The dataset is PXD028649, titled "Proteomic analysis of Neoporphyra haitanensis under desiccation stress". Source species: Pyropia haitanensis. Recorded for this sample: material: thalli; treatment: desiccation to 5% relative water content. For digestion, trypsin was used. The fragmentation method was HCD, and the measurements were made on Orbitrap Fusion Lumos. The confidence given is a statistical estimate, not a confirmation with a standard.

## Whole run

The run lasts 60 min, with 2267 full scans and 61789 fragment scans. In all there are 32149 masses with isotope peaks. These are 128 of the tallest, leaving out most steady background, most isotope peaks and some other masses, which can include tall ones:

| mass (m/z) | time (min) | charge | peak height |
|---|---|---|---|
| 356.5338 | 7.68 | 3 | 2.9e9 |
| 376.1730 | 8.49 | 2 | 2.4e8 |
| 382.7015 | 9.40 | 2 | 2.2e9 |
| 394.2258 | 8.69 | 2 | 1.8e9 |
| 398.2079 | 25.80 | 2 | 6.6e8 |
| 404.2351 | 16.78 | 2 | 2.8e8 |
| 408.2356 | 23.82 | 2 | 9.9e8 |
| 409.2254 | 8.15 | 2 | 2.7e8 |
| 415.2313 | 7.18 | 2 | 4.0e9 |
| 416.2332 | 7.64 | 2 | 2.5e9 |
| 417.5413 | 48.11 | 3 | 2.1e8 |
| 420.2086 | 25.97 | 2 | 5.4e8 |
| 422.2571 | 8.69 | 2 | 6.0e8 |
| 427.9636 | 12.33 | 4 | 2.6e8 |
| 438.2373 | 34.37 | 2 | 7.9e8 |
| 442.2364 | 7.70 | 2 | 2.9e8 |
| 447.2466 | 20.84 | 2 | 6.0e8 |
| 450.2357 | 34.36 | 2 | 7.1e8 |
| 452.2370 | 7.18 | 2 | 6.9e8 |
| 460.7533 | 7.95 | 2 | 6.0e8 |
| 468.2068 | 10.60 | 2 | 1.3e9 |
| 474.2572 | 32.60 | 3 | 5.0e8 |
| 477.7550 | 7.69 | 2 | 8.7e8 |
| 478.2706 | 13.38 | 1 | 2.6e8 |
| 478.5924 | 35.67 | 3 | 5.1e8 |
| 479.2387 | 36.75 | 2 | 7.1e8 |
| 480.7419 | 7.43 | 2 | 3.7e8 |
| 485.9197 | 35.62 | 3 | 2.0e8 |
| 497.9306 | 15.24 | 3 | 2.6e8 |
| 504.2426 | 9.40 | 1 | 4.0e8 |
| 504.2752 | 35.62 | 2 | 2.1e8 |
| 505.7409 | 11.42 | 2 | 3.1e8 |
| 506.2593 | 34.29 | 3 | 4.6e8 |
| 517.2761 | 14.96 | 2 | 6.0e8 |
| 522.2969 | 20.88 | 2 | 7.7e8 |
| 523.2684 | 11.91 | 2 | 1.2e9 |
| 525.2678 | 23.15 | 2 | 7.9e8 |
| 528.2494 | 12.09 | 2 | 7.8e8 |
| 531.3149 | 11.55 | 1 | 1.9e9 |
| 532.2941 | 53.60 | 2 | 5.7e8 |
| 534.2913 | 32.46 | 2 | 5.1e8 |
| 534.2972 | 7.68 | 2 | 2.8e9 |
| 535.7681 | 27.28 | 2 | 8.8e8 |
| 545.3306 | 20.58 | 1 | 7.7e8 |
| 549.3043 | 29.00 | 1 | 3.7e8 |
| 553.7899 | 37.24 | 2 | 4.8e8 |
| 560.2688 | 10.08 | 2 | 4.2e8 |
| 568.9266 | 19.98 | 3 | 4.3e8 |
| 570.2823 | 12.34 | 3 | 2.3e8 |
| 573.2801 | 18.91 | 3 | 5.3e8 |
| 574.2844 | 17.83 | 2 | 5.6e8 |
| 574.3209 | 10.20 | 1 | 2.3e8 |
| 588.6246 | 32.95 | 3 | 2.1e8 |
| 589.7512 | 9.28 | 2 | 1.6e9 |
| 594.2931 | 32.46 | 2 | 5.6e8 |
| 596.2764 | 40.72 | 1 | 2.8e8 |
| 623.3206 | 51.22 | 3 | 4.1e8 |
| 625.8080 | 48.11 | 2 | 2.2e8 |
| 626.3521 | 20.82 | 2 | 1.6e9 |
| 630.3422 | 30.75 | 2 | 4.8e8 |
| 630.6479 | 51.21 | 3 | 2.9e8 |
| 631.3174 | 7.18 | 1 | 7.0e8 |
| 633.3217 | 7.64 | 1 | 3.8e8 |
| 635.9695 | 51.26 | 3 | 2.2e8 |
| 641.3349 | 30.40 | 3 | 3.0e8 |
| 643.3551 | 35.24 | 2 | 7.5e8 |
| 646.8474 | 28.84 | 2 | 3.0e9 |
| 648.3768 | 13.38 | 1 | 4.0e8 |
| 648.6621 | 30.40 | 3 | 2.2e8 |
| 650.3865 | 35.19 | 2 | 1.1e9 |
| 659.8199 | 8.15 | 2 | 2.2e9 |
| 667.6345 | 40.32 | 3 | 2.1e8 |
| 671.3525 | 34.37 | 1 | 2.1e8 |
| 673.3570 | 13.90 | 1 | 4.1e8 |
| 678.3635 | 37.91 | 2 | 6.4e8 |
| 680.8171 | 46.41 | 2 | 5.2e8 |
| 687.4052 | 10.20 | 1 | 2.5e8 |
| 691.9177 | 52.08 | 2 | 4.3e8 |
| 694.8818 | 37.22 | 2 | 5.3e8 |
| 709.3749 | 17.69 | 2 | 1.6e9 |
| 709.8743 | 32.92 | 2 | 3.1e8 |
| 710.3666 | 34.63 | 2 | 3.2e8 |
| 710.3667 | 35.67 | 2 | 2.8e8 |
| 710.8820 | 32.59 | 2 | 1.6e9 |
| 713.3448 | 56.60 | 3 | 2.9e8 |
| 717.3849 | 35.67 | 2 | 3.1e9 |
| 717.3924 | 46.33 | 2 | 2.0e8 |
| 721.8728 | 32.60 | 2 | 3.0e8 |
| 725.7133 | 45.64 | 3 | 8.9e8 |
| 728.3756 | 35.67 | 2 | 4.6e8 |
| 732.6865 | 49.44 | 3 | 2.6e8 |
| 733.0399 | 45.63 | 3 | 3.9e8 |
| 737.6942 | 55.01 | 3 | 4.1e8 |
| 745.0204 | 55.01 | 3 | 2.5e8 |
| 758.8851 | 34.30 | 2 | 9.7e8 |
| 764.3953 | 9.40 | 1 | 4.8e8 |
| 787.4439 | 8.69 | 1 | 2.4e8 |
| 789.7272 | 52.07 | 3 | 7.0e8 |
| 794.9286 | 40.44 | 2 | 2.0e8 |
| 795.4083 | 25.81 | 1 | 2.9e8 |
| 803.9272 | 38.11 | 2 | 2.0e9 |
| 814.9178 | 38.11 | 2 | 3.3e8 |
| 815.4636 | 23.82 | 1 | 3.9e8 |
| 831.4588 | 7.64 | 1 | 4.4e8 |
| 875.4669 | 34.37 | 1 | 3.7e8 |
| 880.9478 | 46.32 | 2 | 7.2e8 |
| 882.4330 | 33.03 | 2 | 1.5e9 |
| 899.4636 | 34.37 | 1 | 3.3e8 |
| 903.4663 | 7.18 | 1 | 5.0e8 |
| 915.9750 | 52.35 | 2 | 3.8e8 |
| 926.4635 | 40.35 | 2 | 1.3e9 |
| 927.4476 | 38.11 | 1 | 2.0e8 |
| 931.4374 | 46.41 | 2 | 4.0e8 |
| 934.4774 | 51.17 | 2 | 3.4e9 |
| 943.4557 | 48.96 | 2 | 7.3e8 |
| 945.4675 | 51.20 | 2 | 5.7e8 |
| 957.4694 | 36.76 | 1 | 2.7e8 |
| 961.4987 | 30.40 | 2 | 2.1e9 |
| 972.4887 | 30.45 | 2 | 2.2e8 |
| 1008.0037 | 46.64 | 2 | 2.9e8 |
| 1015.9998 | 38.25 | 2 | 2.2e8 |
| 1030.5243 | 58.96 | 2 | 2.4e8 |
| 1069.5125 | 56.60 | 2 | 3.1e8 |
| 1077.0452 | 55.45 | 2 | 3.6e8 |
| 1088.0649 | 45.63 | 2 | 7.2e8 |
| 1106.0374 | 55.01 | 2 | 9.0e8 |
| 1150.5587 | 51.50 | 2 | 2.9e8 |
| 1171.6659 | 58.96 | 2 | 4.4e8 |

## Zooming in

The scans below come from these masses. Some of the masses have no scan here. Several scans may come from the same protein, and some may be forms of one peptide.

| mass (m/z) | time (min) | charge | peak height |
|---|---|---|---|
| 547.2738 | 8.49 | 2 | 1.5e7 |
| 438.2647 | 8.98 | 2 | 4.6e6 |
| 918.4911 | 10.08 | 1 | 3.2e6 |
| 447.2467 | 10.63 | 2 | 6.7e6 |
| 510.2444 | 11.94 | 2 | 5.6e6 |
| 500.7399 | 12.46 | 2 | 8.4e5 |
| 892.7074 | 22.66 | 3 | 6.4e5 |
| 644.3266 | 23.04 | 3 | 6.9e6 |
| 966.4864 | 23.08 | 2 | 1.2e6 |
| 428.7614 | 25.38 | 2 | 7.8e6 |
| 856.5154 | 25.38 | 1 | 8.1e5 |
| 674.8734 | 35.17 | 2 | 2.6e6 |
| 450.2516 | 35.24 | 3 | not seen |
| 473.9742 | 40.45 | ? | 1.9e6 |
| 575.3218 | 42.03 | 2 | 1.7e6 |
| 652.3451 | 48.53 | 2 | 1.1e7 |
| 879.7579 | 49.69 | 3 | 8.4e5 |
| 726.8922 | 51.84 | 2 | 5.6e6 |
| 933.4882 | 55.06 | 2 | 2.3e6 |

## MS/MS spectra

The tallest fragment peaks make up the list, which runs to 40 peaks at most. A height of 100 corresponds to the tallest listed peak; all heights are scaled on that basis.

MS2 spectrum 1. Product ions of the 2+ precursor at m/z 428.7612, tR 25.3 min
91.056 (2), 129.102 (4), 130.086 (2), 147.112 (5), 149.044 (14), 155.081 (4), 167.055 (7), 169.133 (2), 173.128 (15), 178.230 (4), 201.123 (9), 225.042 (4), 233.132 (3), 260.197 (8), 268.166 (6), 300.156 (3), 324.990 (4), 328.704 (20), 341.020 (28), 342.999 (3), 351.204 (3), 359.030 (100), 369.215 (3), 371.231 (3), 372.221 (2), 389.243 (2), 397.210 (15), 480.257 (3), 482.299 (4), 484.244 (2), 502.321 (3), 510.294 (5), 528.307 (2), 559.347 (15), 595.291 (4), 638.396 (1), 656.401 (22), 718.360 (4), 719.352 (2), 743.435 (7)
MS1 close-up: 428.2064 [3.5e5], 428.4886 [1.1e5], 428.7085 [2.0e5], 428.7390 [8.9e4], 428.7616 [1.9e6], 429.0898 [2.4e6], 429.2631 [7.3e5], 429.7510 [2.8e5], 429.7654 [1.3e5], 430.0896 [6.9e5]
Best candidate: ISPGLELK
Match confidence: 99%
Peak identities:
- 147.11: y1
- 260.20: y2
- 389.24: y3
- 502.32: y4
- 559.35: y5
- 656.40: y6
- 328.70: y6²⁺
- 743.44: y7
- 372.22: y7²⁺
- 201.12: b2
- 129.10: y1-H2O
- 130.09: y1-NH3
- 371.23: y3-H2O
- 638.40: y6-H2O
- 173.13: a2
- 268.17: int PGL
- 300.16: int GLE
- 397.21: int PGLE
- 510.29: int PGLEL

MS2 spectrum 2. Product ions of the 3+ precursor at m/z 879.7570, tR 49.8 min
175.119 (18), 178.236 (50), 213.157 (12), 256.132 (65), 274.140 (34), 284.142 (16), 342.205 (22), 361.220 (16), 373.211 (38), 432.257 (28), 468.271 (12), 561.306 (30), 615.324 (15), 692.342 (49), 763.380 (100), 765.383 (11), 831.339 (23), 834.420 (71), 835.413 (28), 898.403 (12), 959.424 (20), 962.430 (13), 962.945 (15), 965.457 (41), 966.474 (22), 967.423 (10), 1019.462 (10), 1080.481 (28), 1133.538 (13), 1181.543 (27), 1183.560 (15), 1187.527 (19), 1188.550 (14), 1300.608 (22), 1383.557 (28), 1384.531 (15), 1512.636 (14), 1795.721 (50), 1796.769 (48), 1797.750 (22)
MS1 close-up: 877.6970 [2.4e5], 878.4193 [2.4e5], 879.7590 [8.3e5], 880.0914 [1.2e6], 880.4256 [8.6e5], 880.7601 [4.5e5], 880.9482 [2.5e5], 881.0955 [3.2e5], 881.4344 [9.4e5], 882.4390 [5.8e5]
Best candidate: SSVVLEVKPWESDTDMAAM(ox)EAAVR
Match confidence: 99%
Peak identities:
- 175.12: y1
- 692.34: y6
- 763.38: y7
- 834.42: y8
- 965.46: y9
- 1080.48: y10
- 1181.54: y11
- 1512.64: y14
- 898.40: y16²⁺
- 962.43: y17²⁺
- 274.14: b3
- 373.21: b4
- 615.32: b6
- 256.13: b3-H2O
- 284.14: int PW
- 342.21: int VLE

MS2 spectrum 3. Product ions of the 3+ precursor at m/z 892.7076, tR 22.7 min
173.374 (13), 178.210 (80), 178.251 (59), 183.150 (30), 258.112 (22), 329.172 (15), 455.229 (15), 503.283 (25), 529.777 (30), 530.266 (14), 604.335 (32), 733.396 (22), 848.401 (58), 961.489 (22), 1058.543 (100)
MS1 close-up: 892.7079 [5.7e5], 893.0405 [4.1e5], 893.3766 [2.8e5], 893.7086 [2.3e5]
Best candidate: AADASAGAADGGGGDDDDEPLDETGVEAK
Match confidence: 60%
Peak identities:
- 503.28: y5
- 604.34: y6
- 848.40: y8
- 961.49: y9
- 1058.54: y10
- 529.78: y10²⁺
- 258.11: b3

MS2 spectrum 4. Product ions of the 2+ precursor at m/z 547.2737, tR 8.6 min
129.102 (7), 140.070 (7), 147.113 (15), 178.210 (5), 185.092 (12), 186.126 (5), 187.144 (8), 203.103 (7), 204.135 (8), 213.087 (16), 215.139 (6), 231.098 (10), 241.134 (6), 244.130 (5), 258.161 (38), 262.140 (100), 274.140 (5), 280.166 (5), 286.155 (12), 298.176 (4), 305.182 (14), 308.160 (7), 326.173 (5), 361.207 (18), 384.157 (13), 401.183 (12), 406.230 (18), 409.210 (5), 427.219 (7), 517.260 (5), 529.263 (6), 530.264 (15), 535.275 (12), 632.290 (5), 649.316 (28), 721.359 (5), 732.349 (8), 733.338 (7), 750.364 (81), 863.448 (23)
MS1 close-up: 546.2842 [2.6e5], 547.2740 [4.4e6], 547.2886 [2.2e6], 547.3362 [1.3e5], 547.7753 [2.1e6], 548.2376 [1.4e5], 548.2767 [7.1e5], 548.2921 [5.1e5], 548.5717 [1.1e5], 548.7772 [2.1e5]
Best candidate: ETITNETTGK
Match confidence: 99%
Peak identities:
- 147.11: y1
- 204.14: y2
- 305.18: y3
- 406.23: y4
- 535.28: y5
- 649.32: y6
- 750.36: y7
- 863.45: y8
- 231.10: b2
- 129.10: y1-H2O
- 186.13: y2-H2O
- 517.26: y5-H2O
- 632.29: y6-NH3
- 732.35: y7-H2O
- 733.34: y7-NH3
- 213.09: b2-H2O
- 326.17: b3-H2O
- 427.22: b4-H2O
- 203.10: a2
- 187.14: int TI-CO
- 215.14: int TI

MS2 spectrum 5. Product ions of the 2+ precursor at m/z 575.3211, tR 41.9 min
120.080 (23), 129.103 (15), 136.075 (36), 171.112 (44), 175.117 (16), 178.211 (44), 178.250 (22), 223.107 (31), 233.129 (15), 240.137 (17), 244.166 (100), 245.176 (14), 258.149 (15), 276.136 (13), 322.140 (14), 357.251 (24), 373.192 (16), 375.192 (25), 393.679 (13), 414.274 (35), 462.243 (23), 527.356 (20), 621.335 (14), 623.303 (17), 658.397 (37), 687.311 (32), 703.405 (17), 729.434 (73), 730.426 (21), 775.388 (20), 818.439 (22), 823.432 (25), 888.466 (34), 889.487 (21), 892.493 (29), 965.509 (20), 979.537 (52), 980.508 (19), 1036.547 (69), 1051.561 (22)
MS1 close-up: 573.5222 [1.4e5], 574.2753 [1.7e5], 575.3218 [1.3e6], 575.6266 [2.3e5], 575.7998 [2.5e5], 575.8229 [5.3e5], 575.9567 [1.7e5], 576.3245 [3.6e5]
Best candidate: LGSYAMIGLPK
Match confidence: 99%
Peak identities:
- 244.17: y2
- 357.25: y3
- 414.27: y4
- 527.36: y5
- 658.40: y6
- 729.43: y7
- 892.49: y8
- 979.54: y9
- 1036.55: y10
- 171.11: b2
- 258.15: b3
- 129.10: y1-H2O
- 240.14: b3-H2O
- 775.39: b8-H2O
- 888.47: b9-H2O
- 322.14: int SYA
- 373.19: int AMIG
- 136.08: Y immonium

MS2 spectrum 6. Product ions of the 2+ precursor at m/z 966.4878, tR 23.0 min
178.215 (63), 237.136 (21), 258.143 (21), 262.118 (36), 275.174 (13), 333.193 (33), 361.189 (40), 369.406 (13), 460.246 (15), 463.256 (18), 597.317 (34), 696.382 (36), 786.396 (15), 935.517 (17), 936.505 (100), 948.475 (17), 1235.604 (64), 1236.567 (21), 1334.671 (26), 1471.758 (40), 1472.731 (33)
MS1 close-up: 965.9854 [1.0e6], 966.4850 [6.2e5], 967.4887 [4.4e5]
Best candidate: GGFVVHVTNSNNIESTQK via the M+1 peak
Match confidence: 90%
Peak identities:
- 275.17: y2
- 463.26: y4
- 1235.60: y11
- 1334.67: y12
- 262.12: b3
- 361.19: b4
- 597.32: b6
- 696.38: b7
- 258.14: y2-NH3
- 333.19: a4
- 237.14: int VH

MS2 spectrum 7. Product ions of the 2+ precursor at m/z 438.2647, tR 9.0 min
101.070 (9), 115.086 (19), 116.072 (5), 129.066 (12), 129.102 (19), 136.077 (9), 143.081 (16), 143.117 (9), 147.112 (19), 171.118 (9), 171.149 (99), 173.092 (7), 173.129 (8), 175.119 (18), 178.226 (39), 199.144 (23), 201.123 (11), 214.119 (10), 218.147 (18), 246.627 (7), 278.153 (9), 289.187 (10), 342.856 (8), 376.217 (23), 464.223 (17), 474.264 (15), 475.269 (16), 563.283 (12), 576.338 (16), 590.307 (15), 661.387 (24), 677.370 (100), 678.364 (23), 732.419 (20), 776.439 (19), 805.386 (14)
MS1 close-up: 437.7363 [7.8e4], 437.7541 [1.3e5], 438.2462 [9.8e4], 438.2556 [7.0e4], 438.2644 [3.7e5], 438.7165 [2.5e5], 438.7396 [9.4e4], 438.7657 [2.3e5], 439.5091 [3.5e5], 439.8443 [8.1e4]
Best candidate: VVTTVSAAK
Match confidence: 99%
Peak identities:
- 147.11: y1
- 218.15: y2
- 289.19: y3
- 376.22: y4
- 576.34: y6
- 677.37: y7
- 776.44: y8
- 199.14: b2
- 129.10: y1-H2O
- 201.12: y2-NH3
- 171.15: a2
- 115.09: int AA-CO
- 143.08: int AA

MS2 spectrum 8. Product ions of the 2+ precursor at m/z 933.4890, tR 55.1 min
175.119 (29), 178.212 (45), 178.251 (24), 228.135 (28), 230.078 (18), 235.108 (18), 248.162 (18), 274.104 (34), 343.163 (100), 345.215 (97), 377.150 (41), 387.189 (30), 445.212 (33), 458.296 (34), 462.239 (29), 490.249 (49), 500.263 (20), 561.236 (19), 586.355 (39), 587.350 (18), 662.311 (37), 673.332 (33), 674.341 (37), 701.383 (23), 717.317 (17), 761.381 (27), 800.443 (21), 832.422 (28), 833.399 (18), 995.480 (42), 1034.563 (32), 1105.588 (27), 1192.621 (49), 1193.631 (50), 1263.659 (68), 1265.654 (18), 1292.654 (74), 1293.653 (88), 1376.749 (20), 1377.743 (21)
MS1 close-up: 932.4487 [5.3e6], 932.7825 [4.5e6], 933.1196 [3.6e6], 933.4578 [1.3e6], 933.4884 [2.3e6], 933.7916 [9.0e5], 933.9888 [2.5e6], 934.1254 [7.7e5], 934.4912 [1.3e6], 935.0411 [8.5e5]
Best candidate: LNDFLASASFVDGALPTK
Match confidence: 99%
Peak identities:
- 248.16: y2
- 345.22: y3
- 458.30: y4
- 586.36: y6
- 701.38: y7
- 800.44: y8
- 1034.56: y10
- 1105.59: y11
- 1192.62: y12
- 1263.66: y13
- 1376.75: y14
- 228.14: b2
- 343.16: b3
- 674.34: b6
- 761.38: b7
- 832.42: b8
- 230.08: int ND
- 235.11: int SF
- 1193.63: y12 13C
- 1377.74: y14 13C

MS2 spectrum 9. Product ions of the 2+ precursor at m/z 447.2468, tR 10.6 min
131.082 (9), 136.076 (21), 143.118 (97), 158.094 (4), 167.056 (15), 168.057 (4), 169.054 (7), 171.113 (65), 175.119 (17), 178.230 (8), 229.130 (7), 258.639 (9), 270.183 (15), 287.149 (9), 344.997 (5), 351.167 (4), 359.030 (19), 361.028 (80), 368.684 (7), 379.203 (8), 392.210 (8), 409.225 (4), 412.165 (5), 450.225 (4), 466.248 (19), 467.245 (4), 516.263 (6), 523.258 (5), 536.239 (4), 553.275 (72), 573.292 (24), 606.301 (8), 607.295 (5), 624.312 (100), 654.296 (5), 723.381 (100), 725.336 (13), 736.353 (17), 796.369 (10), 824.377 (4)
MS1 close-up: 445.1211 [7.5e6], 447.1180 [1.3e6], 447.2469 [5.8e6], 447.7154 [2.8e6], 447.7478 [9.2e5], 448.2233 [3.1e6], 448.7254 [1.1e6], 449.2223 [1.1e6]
Best candidate: AVVASGYAR
Match confidence: 99%
Peak identities:
- 175.12: y1
- 409.23: y3
- 466.25: y4
- 553.28: y5
- 624.31: y6
- 723.38: y7
- 171.11: b2
- 270.18: b3
- 158.09: y1-NH3
- 229.13: y2-NH3
- 606.30: y6-H2O
- 143.12: a2
- 136.08: Y immonium
Probable co-eluting peptide: VAAMM(ox)AGTK, charge 2, m/z 448.22; its peaks: y5 523.26, y6 654.30, y7 725.34, y8 796.37

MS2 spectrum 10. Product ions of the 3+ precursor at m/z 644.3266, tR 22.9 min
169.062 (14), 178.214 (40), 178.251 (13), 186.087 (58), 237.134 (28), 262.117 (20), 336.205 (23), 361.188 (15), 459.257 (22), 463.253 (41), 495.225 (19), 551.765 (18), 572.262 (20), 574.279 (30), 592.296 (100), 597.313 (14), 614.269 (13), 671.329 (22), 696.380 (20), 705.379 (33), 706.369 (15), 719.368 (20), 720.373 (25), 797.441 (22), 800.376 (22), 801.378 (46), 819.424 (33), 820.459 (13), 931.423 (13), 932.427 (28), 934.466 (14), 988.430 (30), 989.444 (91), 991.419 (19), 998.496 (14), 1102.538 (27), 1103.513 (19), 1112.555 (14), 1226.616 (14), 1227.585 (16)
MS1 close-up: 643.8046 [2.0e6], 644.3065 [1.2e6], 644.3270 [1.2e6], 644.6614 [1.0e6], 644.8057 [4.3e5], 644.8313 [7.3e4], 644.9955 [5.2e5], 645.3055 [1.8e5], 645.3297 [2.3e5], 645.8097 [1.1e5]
Best candidate: GGFVVHVTNSNNIESTQK
Match confidence: 99%
Peak identities:
- 463.25: y4
- 592.30: y5
- 705.38: y6
- 819.42: y7
- 262.12: b3
- 361.19: b4
- 597.31: b6
- 696.38: b7
- 797.44: b8
- 998.50: b10
- 1112.56: b11
- 1226.62: b12
- 574.28: y5-H2O
- 336.21: int VVH

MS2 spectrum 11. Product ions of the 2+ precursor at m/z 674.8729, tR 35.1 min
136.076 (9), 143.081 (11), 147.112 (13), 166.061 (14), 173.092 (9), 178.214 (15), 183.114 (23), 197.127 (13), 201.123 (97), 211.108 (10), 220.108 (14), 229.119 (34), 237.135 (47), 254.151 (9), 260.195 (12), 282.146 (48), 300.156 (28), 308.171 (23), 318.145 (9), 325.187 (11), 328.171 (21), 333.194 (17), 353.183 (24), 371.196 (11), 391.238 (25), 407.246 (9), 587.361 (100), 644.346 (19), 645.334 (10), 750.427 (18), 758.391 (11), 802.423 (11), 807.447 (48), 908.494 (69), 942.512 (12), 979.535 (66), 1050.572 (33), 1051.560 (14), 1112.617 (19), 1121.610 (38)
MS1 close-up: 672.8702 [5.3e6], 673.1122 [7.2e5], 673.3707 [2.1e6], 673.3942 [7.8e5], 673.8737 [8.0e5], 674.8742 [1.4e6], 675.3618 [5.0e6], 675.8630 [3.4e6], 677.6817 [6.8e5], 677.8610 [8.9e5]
Best candidate: VHAVALNPVDWK
Match confidence: 99%
Peak identities:
- 147.11: y1
- 333.19: y2
- 644.35: y5
- 758.39: y6
- 942.51: y8
- 1112.62: y10
- 237.14: b2
- 308.17: b3
- 407.25: b4
Probable co-eluting peptide: EVAAATGYPVMLK, charge 2, m/z 675.36; its peaks: b2 229.12, b3 300.16, b4 371.20, y3 391.24, y5 587.36, y6 750.43, y7 807.45, y8 908.49, y9 979.54, y10 1050.57, y11 1121.61

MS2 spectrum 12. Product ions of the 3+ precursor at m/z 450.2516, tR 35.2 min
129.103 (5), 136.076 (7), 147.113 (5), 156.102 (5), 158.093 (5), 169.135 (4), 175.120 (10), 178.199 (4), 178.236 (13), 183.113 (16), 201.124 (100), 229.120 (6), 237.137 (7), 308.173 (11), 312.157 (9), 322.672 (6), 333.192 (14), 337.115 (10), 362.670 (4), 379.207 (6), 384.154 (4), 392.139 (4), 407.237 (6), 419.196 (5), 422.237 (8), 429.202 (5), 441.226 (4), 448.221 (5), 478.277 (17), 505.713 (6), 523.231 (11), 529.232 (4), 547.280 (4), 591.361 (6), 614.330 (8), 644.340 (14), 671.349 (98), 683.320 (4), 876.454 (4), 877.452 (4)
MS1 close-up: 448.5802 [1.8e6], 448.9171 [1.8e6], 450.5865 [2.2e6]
Same neutral mass as scan 11, at another charge and at about the same time. Shared peaks include that scan's b2, b3, b4, y1, y2 and y5.
Best candidate: VHAVALNPVDWK
Match confidence: 99%
Peak identities:
- 147.11: y1
- 333.19: y2
- 448.22: y3
- 547.28: y4
- 644.34: y5
- 322.67: y5²⁺
- 237.14: b2
- 308.17: b3
- 407.24: b4
- 478.28: b5
- 591.36: b6
- 129.10: y1-H2O
- 312.16: int PVD
- 379.21: int HAVA

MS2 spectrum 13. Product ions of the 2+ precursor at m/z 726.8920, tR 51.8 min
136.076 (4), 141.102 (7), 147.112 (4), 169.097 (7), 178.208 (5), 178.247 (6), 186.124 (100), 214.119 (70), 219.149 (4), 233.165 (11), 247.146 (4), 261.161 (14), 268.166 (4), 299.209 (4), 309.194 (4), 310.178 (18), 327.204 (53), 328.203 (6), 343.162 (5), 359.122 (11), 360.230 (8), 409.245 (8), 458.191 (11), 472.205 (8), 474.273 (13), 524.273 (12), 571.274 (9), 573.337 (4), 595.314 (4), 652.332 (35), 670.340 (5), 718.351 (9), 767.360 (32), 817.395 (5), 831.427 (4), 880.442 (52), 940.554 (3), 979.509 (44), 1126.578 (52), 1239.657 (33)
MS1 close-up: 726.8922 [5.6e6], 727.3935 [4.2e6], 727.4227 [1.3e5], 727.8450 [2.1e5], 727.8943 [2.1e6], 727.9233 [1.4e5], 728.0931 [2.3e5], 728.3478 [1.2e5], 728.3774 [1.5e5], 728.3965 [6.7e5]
Best candidate: NVLFVIDGADVYK
Match confidence: 99%
Peak identities:
- 147.11: y1
- 310.18: y2
- 409.25: y3
- 524.27: y4
- 595.31: y5
- 652.33: y6
- 767.36: y7
- 880.44: y8
- 979.51: y9
- 1126.58: y10
- 1239.66: y11
- 214.12: b2
- 327.20: b3
- 474.27: b4
- 573.34: b5
- 309.19: b3-H2O
- 186.12: a2
- 299.21: a3
- 219.15: int FV-CO
- 233.17: int LF-CO
- 247.15: int FV
- 261.16: int LF
- 343.16: int GADV
- 359.12: int DGAD
- 360.23: int VLF
- 136.08: Y immonium

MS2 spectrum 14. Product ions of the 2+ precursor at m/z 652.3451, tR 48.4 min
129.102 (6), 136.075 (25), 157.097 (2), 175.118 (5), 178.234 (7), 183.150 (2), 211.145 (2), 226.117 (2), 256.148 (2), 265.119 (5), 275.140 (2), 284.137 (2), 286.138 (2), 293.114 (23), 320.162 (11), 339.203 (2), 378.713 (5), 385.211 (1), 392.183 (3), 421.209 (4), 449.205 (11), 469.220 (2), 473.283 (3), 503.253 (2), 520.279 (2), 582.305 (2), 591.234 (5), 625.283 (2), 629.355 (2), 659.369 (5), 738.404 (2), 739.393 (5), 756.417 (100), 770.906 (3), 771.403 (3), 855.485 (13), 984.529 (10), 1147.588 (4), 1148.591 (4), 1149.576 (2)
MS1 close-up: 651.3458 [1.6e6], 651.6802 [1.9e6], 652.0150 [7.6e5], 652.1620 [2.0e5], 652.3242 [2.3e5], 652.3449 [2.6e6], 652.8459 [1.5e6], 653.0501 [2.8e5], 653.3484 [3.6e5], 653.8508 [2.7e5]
Best candidate: GVYEVPWANIR
Match confidence: 99%
Peak identities:
- 175.12: y1
- 473.28: y4
- 659.37: y5
- 756.42: y6
- 378.71: y6²⁺
- 855.49: y7
- 984.53: y8
- 1147.59: y9
- 157.10: b2
- 320.16: b3
- 449.21: b4
- 739.39: y6-NH3
- 129.10: a2
- 421.21: a4
- 265.12: int YE-CO
- 293.11: int YE
- 392.18: int VYE
- 469.22: int PWAN
- 582.31: int PWANI
- 136.08: Y immonium
- 1148.59: y9 13C

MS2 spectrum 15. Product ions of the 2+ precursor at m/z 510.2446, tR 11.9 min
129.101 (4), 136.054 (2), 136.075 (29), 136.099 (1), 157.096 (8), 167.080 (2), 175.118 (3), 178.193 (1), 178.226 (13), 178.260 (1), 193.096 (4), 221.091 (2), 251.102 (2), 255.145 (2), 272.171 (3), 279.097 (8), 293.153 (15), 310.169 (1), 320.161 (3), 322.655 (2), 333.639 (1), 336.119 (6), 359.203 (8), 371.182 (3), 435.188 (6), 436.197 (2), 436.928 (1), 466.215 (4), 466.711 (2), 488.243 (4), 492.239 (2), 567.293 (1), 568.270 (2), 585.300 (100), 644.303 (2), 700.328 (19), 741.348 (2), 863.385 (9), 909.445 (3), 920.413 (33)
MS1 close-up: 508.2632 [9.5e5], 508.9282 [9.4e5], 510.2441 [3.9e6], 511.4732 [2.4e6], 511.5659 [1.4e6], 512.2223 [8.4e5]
Best candidate: VGYDPESPR
Match confidence: 99%
Peak identities:
- 175.12: y1
- 272.17: y2
- 359.20: y3
- 488.24: y4
- 585.30: y5
- 293.15: y5²⁺
- 700.33: y6
- 863.39: y7
- 920.41: y8
- 157.10: b2
- 320.16: b3
- 435.19: b4
- 255.15: y2-NH3
- 567.29: y5-H2O
- 568.27: y5-NH3
- 129.10: a2
- 193.10: int GY-CO
- 221.09: int GY
- 251.10: int YD-CO
- 279.10: int YD
- 336.12: int GYD
- 136.08: Y immonium

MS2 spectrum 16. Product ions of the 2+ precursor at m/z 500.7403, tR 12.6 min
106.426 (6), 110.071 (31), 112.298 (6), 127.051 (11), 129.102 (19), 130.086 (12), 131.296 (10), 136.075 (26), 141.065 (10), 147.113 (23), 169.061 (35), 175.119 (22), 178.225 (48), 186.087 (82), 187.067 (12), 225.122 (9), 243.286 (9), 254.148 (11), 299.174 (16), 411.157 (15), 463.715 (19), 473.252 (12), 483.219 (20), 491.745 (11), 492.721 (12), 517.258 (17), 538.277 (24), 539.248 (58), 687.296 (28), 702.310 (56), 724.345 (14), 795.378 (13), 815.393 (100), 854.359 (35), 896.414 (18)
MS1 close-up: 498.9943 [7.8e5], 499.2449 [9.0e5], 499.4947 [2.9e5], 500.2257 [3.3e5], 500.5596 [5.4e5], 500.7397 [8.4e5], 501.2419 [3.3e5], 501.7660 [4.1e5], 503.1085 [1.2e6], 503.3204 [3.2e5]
Best candidate: GQLYPTGDK and a sodium ion in place of a proton (+21.982 Da), position not fixed by the fragments
Match confidence: 60%
Next best: GQIYPTGDK plus a sodium ion in place of a proton (+21.982 Da), site not determined (30%)
Leucine and isoleucine cannot be told apart here.
Peak identities, taking the likeliest candidate:
- 147.11: y1
- 539.25: y5
- 702.31: y6
- 815.39: y7
- 186.09: b2
- 299.17: b3
- 854.36: b8
- 129.10: y1-H2O
- 130.09: y1-NH3
- 463.72: y8-NH3²⁺
- 169.06: b2-NH3
- 136.08: Y immonium

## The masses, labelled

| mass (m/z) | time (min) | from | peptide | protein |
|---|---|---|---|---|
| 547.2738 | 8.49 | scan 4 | ETITNETTGK | Uncharacterized protein (A0ACC3CFT9) |
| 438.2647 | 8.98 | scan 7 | VVTTVSAAK | Uncharacterized protein (A0ACC3CAT5) |
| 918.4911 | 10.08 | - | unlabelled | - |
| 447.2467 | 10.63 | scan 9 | AVVASGYAR | Uncharacterized protein (A0ACC3CFT9) |
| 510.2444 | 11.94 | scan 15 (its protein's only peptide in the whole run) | VGYDPESPR | Uncharacterized protein (A0ACC3CK66) (rests on one peptide) |
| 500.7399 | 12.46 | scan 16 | GQLYPTGDK, carrying a sodium ion in place of a proton (+21.982 Da) at an undetermined site (I or L uncertain) | petA |
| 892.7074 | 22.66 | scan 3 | AADASAGAADGGGGDDDDEPLDETGVEAK (uncertain) | Uncharacterized protein (A0ACC3BPC8), if the peptide is right |
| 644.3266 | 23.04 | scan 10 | GGFVVHVTNSNNIESTQK | petA |
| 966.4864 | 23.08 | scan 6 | GGFVVHVTNSNNIESTQK via the M+1 peak | petA |
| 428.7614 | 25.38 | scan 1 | ISPGLELK | petA |
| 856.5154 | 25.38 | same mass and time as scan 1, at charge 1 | ISPGLELK | petA |
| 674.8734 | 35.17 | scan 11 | VHAVALNPVDWK | Uncharacterized protein (A0ACC3CAT5) |
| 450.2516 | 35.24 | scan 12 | VHAVALNPVDWK | Uncharacterized protein (A0ACC3CAT5) |
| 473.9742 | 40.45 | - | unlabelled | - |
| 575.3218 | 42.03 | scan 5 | LGSYAMIGLPK | Uncharacterized protein (A0ACC3CFT9) |
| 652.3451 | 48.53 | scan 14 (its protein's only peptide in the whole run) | GVYEVPWANIR | Uncharacterized protein (A0ACC3CGK0) (rests on one peptide) |
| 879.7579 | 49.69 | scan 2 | SSVVLEVKPWESDTDMAAM(ox)EAAVR | Uncharacterized protein (A0ACC3BV07) |
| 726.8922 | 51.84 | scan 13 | NVLFVIDGADVYK | Uncharacterized protein (A0ACC3BPC8) |
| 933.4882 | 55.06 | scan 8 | LNDFLASASFVDGALPTK | Uncharacterized protein (A0ACC3BV07) |

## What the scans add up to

- Scans 1, 6, 10 and 16: 3 peptides of Cytochrome f (petA, M9PQX6, Pyropia haitanensis). These scans cover residues 193-201 and 224-249 of its 320 residues.
- Scans 2 and 8: 2 peptides of Uncharacterized protein (I4F81_004105, A0ACC3BV07, Pyropia yezoensis). These scans cover residues 16-33 and 207-230 of its 293 residues.
- Scans 4, 5 and 9: 3 peptides of Uncharacterized protein (I4F81_011338, A0ACC3CFT9, Pyropia yezoensis). These scans cover residues 116-126, 172-180 and 218-227 of its 260 residues.
- Scans 7, 11 and 12: 2 peptides of Uncharacterized protein (I4F81_009776, A0ACC3CAT5, Pyropia yezoensis). These scans cover residues 42-53 and 164-172 of its 303 residues.